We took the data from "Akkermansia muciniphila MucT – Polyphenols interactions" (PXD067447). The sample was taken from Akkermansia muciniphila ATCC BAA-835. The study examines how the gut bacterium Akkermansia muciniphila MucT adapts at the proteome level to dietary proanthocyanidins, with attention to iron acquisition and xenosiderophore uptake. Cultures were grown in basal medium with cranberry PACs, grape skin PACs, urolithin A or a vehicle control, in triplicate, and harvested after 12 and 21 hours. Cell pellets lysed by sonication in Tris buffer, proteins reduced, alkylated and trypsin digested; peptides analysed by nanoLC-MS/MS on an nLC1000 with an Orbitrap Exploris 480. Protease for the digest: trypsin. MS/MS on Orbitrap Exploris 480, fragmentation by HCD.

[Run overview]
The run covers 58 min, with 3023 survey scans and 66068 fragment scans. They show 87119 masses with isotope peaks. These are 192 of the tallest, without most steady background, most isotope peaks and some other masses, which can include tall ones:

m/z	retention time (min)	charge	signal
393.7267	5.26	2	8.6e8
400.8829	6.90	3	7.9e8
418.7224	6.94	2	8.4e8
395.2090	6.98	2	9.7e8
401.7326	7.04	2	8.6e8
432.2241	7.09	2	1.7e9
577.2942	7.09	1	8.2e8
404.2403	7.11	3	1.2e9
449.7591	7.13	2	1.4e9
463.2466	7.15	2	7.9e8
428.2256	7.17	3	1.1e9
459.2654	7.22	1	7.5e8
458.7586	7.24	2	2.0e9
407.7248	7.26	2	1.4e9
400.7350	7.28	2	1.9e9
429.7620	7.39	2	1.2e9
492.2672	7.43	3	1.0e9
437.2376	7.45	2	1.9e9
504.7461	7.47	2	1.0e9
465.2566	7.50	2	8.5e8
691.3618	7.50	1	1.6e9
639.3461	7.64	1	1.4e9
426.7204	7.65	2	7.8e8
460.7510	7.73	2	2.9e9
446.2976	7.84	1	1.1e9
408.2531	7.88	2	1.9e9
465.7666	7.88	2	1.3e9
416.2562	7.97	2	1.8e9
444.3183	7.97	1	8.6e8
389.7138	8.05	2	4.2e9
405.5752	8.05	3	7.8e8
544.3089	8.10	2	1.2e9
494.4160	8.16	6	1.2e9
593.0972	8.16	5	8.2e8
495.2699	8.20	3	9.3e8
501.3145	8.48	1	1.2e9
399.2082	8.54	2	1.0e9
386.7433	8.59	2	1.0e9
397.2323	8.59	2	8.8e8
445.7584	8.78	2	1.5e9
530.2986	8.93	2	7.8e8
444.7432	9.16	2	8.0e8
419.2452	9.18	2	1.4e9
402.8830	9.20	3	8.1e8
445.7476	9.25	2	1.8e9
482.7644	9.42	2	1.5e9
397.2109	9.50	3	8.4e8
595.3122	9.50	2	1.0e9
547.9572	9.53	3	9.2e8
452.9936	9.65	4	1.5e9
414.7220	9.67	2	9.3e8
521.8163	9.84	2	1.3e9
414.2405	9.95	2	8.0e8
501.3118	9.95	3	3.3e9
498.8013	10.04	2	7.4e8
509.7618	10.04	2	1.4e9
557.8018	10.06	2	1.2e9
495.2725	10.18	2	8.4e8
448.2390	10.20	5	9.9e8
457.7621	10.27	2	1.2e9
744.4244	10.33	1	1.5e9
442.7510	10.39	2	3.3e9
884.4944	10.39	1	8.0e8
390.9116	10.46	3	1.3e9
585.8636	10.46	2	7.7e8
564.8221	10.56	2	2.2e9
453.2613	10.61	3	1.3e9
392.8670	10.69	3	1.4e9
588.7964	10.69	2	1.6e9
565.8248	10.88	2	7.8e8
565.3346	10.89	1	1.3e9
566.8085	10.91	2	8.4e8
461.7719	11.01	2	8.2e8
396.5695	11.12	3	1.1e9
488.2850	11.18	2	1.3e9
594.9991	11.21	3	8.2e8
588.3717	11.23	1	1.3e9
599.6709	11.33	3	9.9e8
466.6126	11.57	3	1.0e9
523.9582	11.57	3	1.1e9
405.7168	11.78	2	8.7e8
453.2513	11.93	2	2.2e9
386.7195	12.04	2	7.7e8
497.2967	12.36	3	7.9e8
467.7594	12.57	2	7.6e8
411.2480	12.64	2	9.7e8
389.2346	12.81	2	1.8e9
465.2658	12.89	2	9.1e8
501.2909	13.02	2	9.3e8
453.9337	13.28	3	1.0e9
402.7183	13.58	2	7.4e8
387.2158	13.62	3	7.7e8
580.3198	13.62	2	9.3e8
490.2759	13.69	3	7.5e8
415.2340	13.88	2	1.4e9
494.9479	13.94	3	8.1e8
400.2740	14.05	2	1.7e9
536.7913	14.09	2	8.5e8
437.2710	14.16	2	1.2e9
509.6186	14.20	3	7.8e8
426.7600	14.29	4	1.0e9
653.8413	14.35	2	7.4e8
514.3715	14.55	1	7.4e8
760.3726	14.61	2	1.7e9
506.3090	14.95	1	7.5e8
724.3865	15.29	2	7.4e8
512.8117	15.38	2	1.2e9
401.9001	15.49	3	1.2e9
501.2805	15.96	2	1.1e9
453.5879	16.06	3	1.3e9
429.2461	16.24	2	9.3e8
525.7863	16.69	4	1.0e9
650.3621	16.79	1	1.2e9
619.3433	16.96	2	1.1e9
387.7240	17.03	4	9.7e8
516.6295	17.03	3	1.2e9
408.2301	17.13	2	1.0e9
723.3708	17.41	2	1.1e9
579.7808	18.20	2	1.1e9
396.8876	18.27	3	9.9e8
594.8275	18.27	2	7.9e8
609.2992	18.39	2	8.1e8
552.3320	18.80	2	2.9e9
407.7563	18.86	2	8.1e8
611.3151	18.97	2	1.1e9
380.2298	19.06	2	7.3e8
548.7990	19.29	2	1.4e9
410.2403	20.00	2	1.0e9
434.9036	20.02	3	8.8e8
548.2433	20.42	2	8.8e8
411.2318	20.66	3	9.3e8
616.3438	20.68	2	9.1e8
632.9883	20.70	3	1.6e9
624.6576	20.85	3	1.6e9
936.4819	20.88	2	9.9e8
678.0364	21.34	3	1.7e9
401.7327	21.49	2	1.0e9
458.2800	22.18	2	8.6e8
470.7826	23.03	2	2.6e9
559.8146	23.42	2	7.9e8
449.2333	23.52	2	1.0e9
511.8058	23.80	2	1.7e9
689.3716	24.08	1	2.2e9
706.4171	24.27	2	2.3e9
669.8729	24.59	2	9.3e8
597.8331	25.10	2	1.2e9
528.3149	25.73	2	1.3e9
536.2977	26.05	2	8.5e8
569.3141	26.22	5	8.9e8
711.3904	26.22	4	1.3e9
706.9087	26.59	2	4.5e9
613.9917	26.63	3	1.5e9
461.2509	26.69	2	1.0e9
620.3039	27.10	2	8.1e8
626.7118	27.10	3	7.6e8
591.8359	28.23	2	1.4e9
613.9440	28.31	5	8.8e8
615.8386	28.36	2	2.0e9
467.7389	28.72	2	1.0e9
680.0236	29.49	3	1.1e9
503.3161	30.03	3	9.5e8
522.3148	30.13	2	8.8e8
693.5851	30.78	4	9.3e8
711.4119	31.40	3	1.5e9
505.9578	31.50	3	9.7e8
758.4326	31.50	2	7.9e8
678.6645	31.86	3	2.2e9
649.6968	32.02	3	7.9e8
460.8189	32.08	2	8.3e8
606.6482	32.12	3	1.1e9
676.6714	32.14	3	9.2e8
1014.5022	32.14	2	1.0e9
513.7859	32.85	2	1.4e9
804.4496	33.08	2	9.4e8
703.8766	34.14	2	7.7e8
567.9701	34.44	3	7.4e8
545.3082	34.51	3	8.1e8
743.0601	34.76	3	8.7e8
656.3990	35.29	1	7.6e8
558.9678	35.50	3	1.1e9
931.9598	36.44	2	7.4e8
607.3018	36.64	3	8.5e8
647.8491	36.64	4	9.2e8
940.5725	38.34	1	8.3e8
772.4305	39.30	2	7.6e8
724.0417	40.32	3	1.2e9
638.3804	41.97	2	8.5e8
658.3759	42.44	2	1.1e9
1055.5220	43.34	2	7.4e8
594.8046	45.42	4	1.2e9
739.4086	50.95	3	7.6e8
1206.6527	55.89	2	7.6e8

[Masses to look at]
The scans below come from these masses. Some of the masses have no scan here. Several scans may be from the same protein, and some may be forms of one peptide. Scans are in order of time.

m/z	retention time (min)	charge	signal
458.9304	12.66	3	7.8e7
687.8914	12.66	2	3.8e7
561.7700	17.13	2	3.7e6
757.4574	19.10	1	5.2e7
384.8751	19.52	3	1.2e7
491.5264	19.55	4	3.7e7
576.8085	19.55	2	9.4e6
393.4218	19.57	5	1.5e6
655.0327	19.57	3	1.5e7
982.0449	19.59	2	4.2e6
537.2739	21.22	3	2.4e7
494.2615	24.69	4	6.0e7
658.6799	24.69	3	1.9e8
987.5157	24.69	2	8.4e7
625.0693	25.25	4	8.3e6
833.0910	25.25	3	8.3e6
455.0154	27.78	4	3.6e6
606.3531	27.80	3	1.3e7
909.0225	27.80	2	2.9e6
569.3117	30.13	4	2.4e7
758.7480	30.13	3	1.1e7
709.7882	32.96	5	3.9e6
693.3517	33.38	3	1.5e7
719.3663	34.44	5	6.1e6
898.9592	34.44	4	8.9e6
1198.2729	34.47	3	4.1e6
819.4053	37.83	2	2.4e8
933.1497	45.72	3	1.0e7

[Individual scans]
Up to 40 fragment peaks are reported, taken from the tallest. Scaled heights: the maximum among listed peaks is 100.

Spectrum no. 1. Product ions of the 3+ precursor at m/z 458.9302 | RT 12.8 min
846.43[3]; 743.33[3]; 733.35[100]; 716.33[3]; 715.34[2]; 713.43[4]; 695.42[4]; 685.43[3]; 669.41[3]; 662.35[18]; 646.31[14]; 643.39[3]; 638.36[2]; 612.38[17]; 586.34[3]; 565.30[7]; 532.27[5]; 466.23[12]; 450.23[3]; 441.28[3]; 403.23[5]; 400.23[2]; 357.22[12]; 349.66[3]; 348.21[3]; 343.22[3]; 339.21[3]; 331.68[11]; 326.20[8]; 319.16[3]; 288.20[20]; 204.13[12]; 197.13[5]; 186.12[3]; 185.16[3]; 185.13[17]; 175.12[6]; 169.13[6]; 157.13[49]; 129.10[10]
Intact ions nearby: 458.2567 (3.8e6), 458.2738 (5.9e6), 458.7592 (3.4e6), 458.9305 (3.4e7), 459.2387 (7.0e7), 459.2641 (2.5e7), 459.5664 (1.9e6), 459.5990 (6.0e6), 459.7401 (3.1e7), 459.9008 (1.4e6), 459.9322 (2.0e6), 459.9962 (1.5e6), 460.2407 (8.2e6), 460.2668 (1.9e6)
Best candidate: VIRDKTPVFDGK
Confidence: 0.99
Source protein: Translation initiation factor IF-2 (infB, B2UQQ3)
Annotation: [(662.35, "y6"), (612.38, "b5"), (204.13, "y2"), (357.22, "b6^2+"), (466.23, "y4"), (331.68, "y6^2+"), (129.10, "y1-18"), (565.30, "y5"), (713.43, "b6"), (695.42, "b6-18"), (319.16, "y3"), (186.12, "y2-18"), (185.16, "a2"), (348.21, "b6-18^2+"), (685.43, "a6"), (638.36, "y11^2+"), (400.23, "int. RDK")]
Another precursor seems to contribute: ALSNEDLR (2+, m/z 459.24): y1 175.12, b2 185.13, y2 288.20, y3 403.23, y4 532.27, y5 646.31, y6 733.35, y7 846.43

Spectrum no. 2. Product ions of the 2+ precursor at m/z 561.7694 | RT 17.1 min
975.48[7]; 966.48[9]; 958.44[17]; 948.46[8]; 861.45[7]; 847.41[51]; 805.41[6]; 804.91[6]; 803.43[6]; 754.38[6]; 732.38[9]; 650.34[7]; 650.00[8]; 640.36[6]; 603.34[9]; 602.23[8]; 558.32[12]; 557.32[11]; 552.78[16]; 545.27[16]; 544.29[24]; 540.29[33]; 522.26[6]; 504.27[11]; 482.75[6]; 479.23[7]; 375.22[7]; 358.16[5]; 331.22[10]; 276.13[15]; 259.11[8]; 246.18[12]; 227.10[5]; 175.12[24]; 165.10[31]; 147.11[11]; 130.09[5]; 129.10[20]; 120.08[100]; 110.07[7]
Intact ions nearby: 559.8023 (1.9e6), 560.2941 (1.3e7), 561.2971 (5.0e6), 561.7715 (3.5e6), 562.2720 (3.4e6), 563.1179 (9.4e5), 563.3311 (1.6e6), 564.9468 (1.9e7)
Best candidate: FQDEVEEVK
Confidence: 0.99
Source protein: Translation initiation factor IF-2 (infB, B2UQQ3)
Annotation: [(120.08, "imm. F"), (847.41, "y7"), (129.10, "y1-18"), (958.44, "y8-17"), (276.13, "b2"), (246.18, "y2"), (147.11, "y1"), (504.27, "y4"), (603.34, "y5"), (732.38, "y6"), (259.11, "b2-17"), (479.23, "y8-18^2+"), (375.22, "y3"), (358.16, "int. EVE"), (130.09, "y1-17")]

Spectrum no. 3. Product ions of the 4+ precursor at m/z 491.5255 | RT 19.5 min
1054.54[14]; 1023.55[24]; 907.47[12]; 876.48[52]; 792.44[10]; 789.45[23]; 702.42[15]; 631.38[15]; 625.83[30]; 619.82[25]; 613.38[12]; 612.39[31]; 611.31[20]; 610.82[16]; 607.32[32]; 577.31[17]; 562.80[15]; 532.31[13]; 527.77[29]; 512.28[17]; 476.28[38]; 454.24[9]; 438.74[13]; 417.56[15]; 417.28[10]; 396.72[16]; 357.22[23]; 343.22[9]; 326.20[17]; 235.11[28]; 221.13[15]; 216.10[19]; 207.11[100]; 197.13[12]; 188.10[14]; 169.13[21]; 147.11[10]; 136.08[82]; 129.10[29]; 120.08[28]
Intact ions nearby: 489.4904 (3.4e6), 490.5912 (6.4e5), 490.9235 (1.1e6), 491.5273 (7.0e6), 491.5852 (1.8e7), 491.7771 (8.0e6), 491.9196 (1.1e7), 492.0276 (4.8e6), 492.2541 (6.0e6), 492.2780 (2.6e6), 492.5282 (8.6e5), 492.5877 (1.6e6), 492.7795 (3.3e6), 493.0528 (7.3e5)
Relative to scan 1, this peptide measures about 588.30 Da heavier. Recurring here: that scan's b5 and b6^2+. Shifted by that mass, divided by the ion's charge: that scan's y2 to 792.44 (y7 here), y3 to 907.47 (y8 here), y4 to 1054.54 (y9 here), y6^2+ to 625.83 (y11^2+ here).
Best candidate: VIRDKTPVFDGKMSTLR
Confidence: 0.99
Source protein: Translation initiation factor IF-2 (infB, B2UQQ3)
Annotation: [(476.28, "y4"), (607.32, "y5"), (612.39, "b5"), (625.83, "y11^2+"), (527.77, "y9^2+"), (120.08, "imm. F"), (357.22, "b6^2+"), (577.31, "y10^2+"), (396.72, "y7^2+"), (417.56, "y11^3+"), (1054.54, "y9"), (907.47, "y8"), (792.44, "y7"), (454.24, "y8^2+")]

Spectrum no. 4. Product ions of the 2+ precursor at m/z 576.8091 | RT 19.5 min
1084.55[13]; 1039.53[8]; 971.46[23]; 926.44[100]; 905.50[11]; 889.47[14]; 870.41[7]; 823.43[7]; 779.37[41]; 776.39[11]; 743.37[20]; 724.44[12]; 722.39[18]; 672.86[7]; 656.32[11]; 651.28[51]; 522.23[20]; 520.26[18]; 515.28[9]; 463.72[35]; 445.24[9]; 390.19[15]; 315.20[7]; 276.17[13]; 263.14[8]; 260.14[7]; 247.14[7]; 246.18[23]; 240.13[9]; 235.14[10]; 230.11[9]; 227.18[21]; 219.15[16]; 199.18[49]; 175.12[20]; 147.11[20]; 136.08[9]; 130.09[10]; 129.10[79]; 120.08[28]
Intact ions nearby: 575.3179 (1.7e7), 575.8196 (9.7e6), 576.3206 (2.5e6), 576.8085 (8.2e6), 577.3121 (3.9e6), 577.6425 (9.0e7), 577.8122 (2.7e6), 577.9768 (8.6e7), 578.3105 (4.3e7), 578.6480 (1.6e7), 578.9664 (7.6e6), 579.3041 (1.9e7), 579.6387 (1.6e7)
Best candidate: IIFKETMDR
Confidence: 0.99
Source protein: Carbamoyl phosphate synthase large chain (carB, B2UPH5)
Annotation: [(926.44, "y7"), (651.28, "y5"), (199.18, "a2"), (779.37, "y6"), (463.72, "y7^2+"), (120.08, "imm. F"), (227.18, "b2"), (522.23, "y4"), (175.12, "y1"), (520.26, "y8^2+"), (390.19, "y6^2+"), (276.17, "int. FK"), (1039.53, "y8")]

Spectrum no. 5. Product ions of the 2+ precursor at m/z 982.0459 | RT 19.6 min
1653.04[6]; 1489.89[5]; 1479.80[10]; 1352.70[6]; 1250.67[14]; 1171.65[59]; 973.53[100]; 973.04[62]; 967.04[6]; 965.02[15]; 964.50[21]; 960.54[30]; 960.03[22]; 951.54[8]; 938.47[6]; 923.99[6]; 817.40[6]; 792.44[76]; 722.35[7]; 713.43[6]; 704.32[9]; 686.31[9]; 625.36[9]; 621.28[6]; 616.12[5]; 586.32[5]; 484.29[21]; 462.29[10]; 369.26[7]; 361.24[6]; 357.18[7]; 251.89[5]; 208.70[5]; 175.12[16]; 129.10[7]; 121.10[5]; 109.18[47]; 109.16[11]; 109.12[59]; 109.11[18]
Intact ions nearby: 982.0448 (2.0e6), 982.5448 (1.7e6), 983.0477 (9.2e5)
Against scan 1, the neutral mass is about 588.31 Da heavier. The peaks in common include scan 1's b6. Shifted by that mass: scan 1's y2 to 792.44 (y7 here), y6 to 1250.67 (y11 here).
Best candidate: VIRDKTPVFDGKMSTLR
Confidence: 0.90
Source protein: Translation initiation factor IF-2 (infB, B2UQQ3)
Annotation: [(973.53, "parent-17^2+"), (792.44, "y7"), (973.04, "parent-18^2+"), (1171.65, "b10"), (484.29, "b4"), (175.12, "y1"), (1250.67, "y11"), (1479.80, "y13"), (369.26, "b3"), (923.99, "y16-17^2+"), (713.43, "b6"), (586.32, "b10^2+")]

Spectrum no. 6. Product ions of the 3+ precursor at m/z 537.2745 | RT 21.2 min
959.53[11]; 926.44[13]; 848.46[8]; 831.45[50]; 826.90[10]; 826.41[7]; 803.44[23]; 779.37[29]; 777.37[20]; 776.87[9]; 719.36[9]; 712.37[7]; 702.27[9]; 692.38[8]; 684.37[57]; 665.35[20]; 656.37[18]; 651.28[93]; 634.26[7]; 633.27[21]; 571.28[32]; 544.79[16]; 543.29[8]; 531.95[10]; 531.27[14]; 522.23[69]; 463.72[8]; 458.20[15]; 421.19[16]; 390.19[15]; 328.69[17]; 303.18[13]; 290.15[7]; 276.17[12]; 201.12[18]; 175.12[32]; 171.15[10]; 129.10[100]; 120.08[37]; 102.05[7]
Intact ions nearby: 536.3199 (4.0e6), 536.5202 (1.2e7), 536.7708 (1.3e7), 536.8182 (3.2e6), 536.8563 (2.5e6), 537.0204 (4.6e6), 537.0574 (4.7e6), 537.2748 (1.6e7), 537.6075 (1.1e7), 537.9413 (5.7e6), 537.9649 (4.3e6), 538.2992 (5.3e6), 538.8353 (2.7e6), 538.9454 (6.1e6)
Compared with scan 4, the neutral mass is about 457.20 Da heavier. Recurring here: scan 4's y1, y4, y5, y6, y6^2+, y7 and y7^2+. Moved by the same mass: that scan's b2 to 684.37 (b6 here).
Best candidate: GEDRIIFKETMDR
Confidence: 0.99
Source protein: Carbamoyl phosphate synthase large chain (carB, B2UPH5)
Annotation: [(651.28, "y5"), (522.23, "y4"), (684.37, "b6"), (120.08, "imm. F"), (175.12, "y1"), (571.28, "b5"), (779.37, "y6"), (633.27, "y5-18"), (656.37, "a6"), (421.19, "y3"), (544.79, "b9^2+"), (458.20, "b4"), (390.19, "y6^2+"), (531.27, "parent-18^3+"), (926.44, "y7"), (276.17, "int. FK"), (959.53, "b8"), (543.29, "a5"), (463.72, "y7^2+"), (102.05, "imm. E"), (712.37, "y11^2+"), (290.15, "y2")]

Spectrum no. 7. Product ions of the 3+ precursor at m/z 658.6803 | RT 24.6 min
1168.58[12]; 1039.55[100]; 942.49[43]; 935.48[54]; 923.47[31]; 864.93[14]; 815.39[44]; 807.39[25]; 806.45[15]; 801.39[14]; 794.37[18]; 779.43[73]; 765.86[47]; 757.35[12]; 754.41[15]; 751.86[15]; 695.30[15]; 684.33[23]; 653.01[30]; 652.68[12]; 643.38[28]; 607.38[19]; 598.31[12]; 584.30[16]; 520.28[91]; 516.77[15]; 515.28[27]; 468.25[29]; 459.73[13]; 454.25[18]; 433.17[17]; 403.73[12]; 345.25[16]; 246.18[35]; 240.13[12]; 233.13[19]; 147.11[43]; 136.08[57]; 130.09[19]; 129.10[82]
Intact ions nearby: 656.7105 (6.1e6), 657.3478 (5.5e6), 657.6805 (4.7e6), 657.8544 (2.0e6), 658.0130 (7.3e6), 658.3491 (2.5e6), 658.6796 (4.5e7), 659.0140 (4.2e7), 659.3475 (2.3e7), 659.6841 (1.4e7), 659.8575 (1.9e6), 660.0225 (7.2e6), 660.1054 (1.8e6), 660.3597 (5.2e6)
Best candidate: KGSLEKYEPYGDYVVVK
Confidence: 0.99
Source protein: Carbamoyl phosphate synthase large chain (carB, B2UPH5)
Annotation: [(1039.55, "y9"), (520.28, "y9^2+"), (129.10, "y1-18"), (779.43, "y7"), (136.08, "imm. Y"), (935.48, "b8"), (765.86, "b13^2+"), (815.39, "b14^2+"), (942.49, "y8"), (147.11, "y1"), (246.18, "y2"), (923.47, "y16^2+"), (653.01, "parent-17^3+"), (468.25, "b8^2+"), (643.38, "b6"), (515.28, "b5"), (684.33, "b12^2+"), (607.38, "y5"), (130.09, "y1-17"), (433.17, "int. PYGD"), (345.25, "y3"), (806.45, "b7"), (516.77, "b9^2+"), (695.30, "int. PYGDYV"), (864.93, "b15^2+"), (459.73, "b8-17^2+"), (652.68, "parent-18^3+"), (1168.58, "y10"), (757.35, "b13-17^2+"), (403.73, "b7^2+")]

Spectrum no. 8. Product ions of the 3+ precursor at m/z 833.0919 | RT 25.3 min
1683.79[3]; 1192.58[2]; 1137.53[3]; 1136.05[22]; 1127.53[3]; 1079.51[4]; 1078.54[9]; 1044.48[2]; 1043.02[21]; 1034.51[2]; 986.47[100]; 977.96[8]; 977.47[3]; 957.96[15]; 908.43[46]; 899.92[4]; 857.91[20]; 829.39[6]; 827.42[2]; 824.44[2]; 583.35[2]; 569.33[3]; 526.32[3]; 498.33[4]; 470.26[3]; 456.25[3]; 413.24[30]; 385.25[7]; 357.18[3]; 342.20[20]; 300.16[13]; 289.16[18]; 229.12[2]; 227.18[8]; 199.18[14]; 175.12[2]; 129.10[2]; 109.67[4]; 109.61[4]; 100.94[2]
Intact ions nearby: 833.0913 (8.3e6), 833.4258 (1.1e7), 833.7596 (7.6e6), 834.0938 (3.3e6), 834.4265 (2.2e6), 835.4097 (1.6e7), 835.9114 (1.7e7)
Best candidate: ILDAIGVTGGTNVQFAHNREDNR
Confidence: 0.99
Source protein: Carbamoyl phosphate synthase large chain (carB, B2UPH5)
Annotation: [(986.47, "y18^2+"), (908.43, "y16^2+"), (413.24, "b4"), (1136.05, "y21^2+"), (1043.02, "y19^2+"), (857.91, "y15^2+"), (342.20, "b3"), (289.16, "y2"), (957.96, "y17^2+"), (199.18, "a2"), (300.16, "int. LDA"), (1078.54, "y20^2+"), (227.18, "b2"), (977.96, "y18-17^2+"), (385.25, "a4"), (829.39, "y14^2+"), (899.92, "y16-17^2+"), (498.33, "a5"), (357.18, "int. DAIG"), (526.32, "b5"), (977.47, "y18-18^2+"), (1127.53, "y21-17^2+"), (175.12, "y1"), (827.42, "parent-17^3+"), (583.35, "b6"), (1192.58, "y22^2+"), (229.12, "int. LD"), (1034.51, "y19-17^2+")]

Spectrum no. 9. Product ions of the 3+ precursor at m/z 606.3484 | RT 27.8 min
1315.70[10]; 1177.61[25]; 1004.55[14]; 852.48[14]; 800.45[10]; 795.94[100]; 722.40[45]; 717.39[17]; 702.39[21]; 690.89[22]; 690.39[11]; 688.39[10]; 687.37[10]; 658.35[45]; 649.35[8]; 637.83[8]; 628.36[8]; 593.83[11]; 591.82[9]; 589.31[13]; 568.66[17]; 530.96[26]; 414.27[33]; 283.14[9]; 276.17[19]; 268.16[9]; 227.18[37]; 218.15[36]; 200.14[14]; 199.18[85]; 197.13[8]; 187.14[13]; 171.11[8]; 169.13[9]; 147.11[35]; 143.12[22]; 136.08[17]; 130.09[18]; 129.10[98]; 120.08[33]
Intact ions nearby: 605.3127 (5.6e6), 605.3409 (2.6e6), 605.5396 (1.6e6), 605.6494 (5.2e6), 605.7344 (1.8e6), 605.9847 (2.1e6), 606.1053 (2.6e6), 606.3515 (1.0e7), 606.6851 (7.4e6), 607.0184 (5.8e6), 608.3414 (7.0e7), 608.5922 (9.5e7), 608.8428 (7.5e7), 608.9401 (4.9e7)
Relative to scan 4, this peptide measures about 664.42 Da heavier. Shared peaks include that scan's b2. Shifted by that mass, divided by the ion's charge: that scan's y5 to 1315.70 (y12 here), y6^2+ to 722.40 (y13^2+ here), y7^2+ to 795.94 (y14^2+ here), y8^2+ to 852.48 (y15^2+ here).
Best candidate: IIFKETMDRIGVPVAK
Confidence: 0.99
Source protein: Carbamoyl phosphate synthase large chain (carB, B2UPH5)
Annotation: [(795.94, "y14^2+"), (129.10, "y1-18"), (199.18, "a2"), (722.40, "y13^2+"), (658.35, "y12^2+"), (227.18, "b2"), (218.15, "y2"), (147.11, "y1"), (414.27, "y4"), (120.08, "imm. F"), (530.96, "y14^3+"), (143.12, "int. IG-28"), (702.39, "b12^2+"), (276.17, "int. FK"), (130.09, "y1-17"), (568.66, "y15^3+"), (200.14, "y2-18"), (852.48, "y15^2+"), (593.83, "y11^2+"), (1315.70, "y12"), (800.45, "b14^2+"), (169.13, "int. VP-28"), (268.16, "int. PVA"), (649.35, "y12-18^2+"), (171.11, "int. IG"), (197.13, "int. VP")]

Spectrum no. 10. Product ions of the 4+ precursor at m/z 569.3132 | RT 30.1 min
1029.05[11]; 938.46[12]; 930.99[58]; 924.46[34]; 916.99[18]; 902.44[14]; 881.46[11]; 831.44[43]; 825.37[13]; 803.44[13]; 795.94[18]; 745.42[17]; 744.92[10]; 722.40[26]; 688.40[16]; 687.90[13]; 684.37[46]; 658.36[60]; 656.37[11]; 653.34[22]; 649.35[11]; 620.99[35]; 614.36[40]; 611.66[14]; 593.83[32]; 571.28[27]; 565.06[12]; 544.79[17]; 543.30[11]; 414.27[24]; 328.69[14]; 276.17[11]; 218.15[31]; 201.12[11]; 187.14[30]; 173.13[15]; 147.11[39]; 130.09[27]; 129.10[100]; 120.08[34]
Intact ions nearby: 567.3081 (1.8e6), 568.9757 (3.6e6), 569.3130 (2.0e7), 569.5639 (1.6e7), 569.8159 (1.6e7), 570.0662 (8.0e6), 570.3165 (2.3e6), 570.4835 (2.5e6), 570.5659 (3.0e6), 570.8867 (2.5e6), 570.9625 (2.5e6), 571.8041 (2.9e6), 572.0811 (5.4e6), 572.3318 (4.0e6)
Relative to scan 9, this peptide measures about 457.20 Da heavier. The peaks in common include that scan's y1, y2, y4, y11^2+, y12^2+, y13^2+ and y14^2+. Moved by the same mass, divided by the ion's charge: scan 9's b2 to 684.37 (b6 here), b12^2+ to 930.99 (b16^2+ here), b14^2+ to 1029.05 (b18^2+ here).
Best candidate: GEDRIIFKETMDRIGVPVAK
Confidence: 0.99
Source protein: Carbamoyl phosphate synthase large chain (carB, B2UPH5)
Annotation: [(129.10, "y1-18"), (658.36, "y12^2+"), (930.99, "b16^2+"), (684.37, "b6"), (831.44, "b7"), (147.11, "y1"), (620.99, "b16^3+"), (120.08, "imm. F"), (593.83, "y11^2+"), (218.15, "y2"), (130.09, "y1-17"), (571.28, "b5"), (722.40, "y13^2+"), (414.27, "y4"), (653.34, "b17^3+"), (795.94, "y14^2+"), (544.79, "b9^2+"), (803.44, "a7"), (565.06, "parent-17^4+"), (656.37, "a6"), (276.17, "int. FK"), (1029.05, "b18^2+"), (881.46, "b15^2+"), (649.35, "y12-18^2+"), (201.12, "y2-17")]

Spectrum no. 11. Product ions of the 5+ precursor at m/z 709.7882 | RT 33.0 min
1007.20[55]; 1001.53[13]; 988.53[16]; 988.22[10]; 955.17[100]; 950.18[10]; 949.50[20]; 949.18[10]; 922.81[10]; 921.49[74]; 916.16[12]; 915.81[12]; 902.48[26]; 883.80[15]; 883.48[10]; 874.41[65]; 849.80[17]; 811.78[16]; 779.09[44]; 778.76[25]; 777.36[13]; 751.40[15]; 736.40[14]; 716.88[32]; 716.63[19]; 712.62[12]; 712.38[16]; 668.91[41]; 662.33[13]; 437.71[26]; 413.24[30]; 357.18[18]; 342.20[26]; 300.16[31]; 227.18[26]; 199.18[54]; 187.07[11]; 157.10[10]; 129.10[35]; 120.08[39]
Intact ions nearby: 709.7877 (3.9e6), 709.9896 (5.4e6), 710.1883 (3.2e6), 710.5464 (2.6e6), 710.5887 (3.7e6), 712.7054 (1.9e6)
Against scan 8, the neutral mass is about 1047.65 Da heavier. Recurring here: that scan's b2, b3 and b4.
Best candidate: ILDAIGVTGGTNVQFAHNREDNRIIVIEINPR
Confidence: 0.90
Source protein: Carbamoyl phosphate synthase large chain (carB, B2UPH5)
Annotation: [(955.17, "y25^3+"), (921.49, "y24^3+"), (1007.20, "y27^3+"), (199.18, "a2"), (779.09, "y19^3+ M+1"), (668.91, "y11^2+"), (120.08, "imm. F"), (129.10, "int. GV-28"), (300.16, "int. LDA"), (413.24, "b4"), (342.20, "b3"), (227.18, "b2"), (902.48, "b25^3+"), (778.76, "y19^3+"), (357.18, "int. EIN"), (849.80, "y21^3+"), (811.78, "y20^3+"), (187.07, "int. DA"), (883.48, "y22^3+"), (157.10, "int. GV")]

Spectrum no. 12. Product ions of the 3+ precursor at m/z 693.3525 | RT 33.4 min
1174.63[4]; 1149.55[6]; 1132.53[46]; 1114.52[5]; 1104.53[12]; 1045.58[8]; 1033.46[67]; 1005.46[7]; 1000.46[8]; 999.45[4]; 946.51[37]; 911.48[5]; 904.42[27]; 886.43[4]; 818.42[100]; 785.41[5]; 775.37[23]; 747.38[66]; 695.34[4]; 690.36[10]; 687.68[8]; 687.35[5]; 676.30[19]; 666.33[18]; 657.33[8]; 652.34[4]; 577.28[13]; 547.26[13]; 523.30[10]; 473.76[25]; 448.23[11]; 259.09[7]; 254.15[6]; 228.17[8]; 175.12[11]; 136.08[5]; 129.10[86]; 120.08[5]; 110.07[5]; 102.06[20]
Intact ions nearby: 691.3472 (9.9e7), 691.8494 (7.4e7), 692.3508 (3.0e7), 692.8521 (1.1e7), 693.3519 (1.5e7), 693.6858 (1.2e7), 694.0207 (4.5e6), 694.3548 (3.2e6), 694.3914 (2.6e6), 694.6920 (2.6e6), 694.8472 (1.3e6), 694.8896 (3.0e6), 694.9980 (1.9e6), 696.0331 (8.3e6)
Best candidate: RFQDEVEEVKAGLECGIR
Confidence: 0.99
Source protein: Translation initiation factor IF-2 (infB, B2UQQ3)
Annotation: [(818.42, "y8"), (1033.46, "b8"), (747.38, "y7"), (1132.53, "b9"), (946.51, "y9"), (904.42, "b7"), (473.76, "y9^2+"), (775.37, "b6"), (102.06, "imm. E"), (676.30, "b5"), (666.33, "b11^2+"), (577.28, "y5"), (547.26, "b4"), (1104.53, "a9"), (175.12, "y1"), (448.23, "y4"), (690.36, "y6"), (523.30, "y10^2+"), (657.33, "b11-18^2+"), (687.68, "parent-17^3+"), (1045.58, "y10"), (228.17, "int. VK"), (1005.46, "a8"), (259.09, "int. EE"), (1114.52, "b9-18"), (120.08, "imm. F"), (687.35, "parent-18^3+"), (1174.63, "y11"), (652.34, "y12^2+")]

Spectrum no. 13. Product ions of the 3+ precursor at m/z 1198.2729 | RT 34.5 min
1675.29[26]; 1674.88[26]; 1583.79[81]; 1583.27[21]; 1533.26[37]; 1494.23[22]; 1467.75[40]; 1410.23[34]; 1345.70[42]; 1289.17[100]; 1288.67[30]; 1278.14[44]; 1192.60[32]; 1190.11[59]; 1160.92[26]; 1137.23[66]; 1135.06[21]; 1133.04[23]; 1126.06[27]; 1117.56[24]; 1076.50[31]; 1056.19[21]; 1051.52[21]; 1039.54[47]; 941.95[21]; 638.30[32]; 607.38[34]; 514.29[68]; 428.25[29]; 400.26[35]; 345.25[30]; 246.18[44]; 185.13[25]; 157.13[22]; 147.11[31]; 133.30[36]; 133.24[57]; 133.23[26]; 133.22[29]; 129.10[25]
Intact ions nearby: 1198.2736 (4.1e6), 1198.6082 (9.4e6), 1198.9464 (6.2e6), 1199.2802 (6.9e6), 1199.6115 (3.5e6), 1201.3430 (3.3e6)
Compared with scan 7, the neutral mass is about 1618.78 Da heavier. Shared peaks include scan 7's y1, y2, y3, y5 and y9.
Best candidate: LASGVTMDELPYWRKGSLEKYEPYGDYVVVK
Confidence: 0.90
Source protein: Carbamoyl phosphate synthase large chain (carB, B2UPH5)
Annotation: [(1039.54, "y9"), (246.18, "y2"), (400.26, "a5"), (607.38, "y5"), (1192.60, "parent-17^3+"), (147.11, "y1"), (1288.67, "y21^2+"), (345.25, "y3"), (428.25, "b5"), (185.13, "b2"), (129.10, "y1-18"), (157.13, "a2"), (1583.27, "y26^2+")]

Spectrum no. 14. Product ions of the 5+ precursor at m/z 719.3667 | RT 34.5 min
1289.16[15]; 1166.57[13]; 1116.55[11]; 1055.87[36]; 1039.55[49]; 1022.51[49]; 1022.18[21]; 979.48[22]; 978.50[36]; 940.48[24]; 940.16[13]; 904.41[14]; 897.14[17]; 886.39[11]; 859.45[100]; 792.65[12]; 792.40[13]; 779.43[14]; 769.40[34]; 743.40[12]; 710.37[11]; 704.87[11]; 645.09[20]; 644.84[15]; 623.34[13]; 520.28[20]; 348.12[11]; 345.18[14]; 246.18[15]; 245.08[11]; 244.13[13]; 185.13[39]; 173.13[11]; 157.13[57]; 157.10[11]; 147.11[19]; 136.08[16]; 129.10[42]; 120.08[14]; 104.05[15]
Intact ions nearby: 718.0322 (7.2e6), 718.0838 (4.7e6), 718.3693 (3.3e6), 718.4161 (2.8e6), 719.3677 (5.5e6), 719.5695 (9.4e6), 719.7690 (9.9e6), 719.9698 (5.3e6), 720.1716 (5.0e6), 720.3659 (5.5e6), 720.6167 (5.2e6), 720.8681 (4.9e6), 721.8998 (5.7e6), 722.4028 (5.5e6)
The same neutral mass as scan 13, at another charge and at about the same time. Recurring here: scan 13's b2, y1, y2 and y9.
Best candidate: LASGVTMDELPYWRKGSLEKYEPYGDYVVVK
Confidence: 0.90
Source protein: Carbamoyl phosphate synthase large chain (carB, B2UPH5)
Annotation: [(859.45, "y21^3+"), (157.13, "a2"), (1039.55, "y9"), (1022.51, "y9-17"), (129.10, "y1-18"), (185.13, "b2"), (978.50, "y24^3+"), (1055.87, "y26^3+"), (1022.18, "y25^3+"), (520.28, "y9^2+"), (147.11, "y1"), (897.14, "y22^3+"), (136.08, "imm. Y"), (104.05, "imm. M"), (246.18, "y2"), (345.18, "int. SGVT"), (779.43, "y7"), (904.41, "b9"), (940.16, "y23^3+"), (244.13, "int. SGV"), (245.08, "int. DE"), (1116.55, "b29^3+"), (886.39, "b9-18"), (157.10, "int. GV"), (173.13, "y3^2+"), (348.12, "int. TMD")]

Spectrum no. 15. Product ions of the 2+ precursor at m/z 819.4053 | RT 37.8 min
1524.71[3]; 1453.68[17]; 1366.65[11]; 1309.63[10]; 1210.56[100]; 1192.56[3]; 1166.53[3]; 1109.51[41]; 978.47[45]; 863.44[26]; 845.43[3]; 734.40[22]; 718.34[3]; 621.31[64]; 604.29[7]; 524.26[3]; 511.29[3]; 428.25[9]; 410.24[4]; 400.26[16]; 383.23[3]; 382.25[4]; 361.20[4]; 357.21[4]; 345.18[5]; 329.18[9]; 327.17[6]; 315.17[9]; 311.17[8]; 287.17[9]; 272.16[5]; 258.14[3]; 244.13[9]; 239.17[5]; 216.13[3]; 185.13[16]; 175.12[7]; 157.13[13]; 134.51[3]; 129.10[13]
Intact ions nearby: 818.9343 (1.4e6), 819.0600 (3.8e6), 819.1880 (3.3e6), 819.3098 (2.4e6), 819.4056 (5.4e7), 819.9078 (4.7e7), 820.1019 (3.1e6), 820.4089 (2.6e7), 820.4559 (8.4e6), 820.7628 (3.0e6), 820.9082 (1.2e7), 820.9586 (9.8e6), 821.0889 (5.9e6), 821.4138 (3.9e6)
Best candidate: LASGVTMDELPYWR
Confidence: 0.99
Source protein: Carbamoyl phosphate synthase large chain (carB, B2UPH5)
Annotation: [(1210.56, "y9"), (621.31, "y4"), (978.47, "y7"), (1109.51, "y8"), (863.44, "y6"), (734.40, "y5"), (1453.68, "y12"), (185.13, "b2"), (400.26, "a5"), (157.13, "a2"), (1366.65, "y11"), (1309.63, "y10"), (315.17, "int. ASGV"), (244.13, "int. SGV"), (329.18, "b4"), (428.25, "b5"), (311.17, "b4-18"), (175.12, "y1"), (604.29, "y4-17"), (345.18, "int. SGVT"), (272.16, "b3"), (410.24, "b5-18"), (361.20, "y2"), (718.34, "y12-18^2+"), (511.29, "b6-18"), (524.26, "y3"), (845.43, "y6-18"), (258.14, "int. GVT"), (1524.71, "y13")]

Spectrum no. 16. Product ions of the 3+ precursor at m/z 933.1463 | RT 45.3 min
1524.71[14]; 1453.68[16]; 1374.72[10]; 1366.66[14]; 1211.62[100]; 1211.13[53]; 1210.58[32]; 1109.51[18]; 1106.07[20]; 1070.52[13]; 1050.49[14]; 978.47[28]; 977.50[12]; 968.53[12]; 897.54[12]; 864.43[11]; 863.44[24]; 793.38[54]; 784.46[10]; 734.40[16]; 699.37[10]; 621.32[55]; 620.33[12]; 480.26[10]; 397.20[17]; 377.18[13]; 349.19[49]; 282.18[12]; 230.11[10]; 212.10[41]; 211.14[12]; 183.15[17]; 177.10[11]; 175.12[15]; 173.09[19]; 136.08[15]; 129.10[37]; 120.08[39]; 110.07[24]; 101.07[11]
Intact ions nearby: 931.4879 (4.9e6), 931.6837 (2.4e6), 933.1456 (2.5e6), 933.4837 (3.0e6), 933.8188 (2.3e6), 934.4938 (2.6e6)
Against scan 15, this peptide measures about 1159.62 Da heavier. The peaks in common include that scan's y4, y5, y6, y7, y8, y11, y12 and y13.
Best candidate: ATGFPIASVSTKLASGVTMDELPYWR
Confidence: 0.99
Source protein: Carbamoyl phosphate synthase large chain (carB, B2UPH5)
Annotation: [(1211.62, "y22^2+ M+1"), (621.32, "y4"), (1211.13, "y22^2+"), (349.19, "a4"), (212.10, "b3-18"), (120.08, "imm. F"), (978.47, "y7"), (863.44, "y6"), (1106.07, "y20^2+"), (173.09, "b2"), (1109.51, "y8"), (183.15, "int. PI-28"), (734.40, "y5"), (1453.68, "y12"), (136.08, "imm. Y"), (175.12, "y1"), (1524.71, "y13"), (1366.66, "y11"), (377.18, "b4"), (977.50, "y17^2+"), (282.18, "int. PIA"), (211.14, "int. PI"), (230.11, "b3")]

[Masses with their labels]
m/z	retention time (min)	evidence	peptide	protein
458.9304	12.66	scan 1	VIRDKTPVFDGK	infB
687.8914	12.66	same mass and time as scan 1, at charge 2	VIRDKTPVFDGK	infB
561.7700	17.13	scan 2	FQDEVEEVK	infB
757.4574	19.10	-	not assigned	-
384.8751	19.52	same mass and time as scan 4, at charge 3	IIFKETMDR	carB
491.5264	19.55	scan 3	VIRDKTPVFDGKMSTLR	infB
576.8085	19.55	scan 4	IIFKETMDR	carB
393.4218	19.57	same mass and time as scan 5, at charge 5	VIRDKTPVFDGKMSTLR	infB
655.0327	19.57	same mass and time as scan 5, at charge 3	VIRDKTPVFDGKMSTLR	infB
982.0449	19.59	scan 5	VIRDKTPVFDGKMSTLR	infB
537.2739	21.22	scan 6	GEDRIIFKETMDR	carB
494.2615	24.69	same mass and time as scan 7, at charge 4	KGSLEKYEPYGDYVVVK	carB
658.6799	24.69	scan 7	KGSLEKYEPYGDYVVVK	carB
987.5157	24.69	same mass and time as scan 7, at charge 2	KGSLEKYEPYGDYVVVK	carB
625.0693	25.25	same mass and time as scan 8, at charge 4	ILDAIGVTGGTNVQFAHNREDNR	carB
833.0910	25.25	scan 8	ILDAIGVTGGTNVQFAHNREDNR	carB
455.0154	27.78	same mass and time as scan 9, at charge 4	IIFKETMDRIGVPVAK	carB
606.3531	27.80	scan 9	IIFKETMDRIGVPVAK	carB
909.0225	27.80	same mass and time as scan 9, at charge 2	IIFKETMDRIGVPVAK	carB
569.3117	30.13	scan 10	GEDRIIFKETMDRIGVPVAK	carB
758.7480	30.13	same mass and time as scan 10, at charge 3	GEDRIIFKETMDRIGVPVAK	carB
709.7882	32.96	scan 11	ILDAIGVTGGTNVQFAHNREDNRIIVIEINPR	carB
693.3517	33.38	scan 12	RFQDEVEEVKAGLECGIR	infB
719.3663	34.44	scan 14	LASGVTMDELPYWRKGSLEKYEPYGDYVVVK	carB
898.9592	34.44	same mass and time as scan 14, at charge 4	LASGVTMDELPYWRKGSLEKYEPYGDYVVVK	carB
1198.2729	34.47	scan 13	LASGVTMDELPYWRKGSLEKYEPYGDYVVVK	carB
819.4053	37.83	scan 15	LASGVTMDELPYWR	carB
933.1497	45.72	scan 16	ATGFPIASVSTKLASGVTMDELPYWR	carB

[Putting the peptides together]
- Scans 1, 2, 3, 5 and 12: 4 peptides of Translation initiation factor IF-2 (infB, B2UQQ3). These scans cover residues 624-658 of its 683 residues.
- Scans 4, 6, 7, 8, 9, 10, 11, 13, 14, 15 and 16: 10 peptides of Carbamoyl phosphate synthase large chain (carB, B2UPH5). These scans cover residues 126-145, 271-302 and 313-355 of its 1064 residues.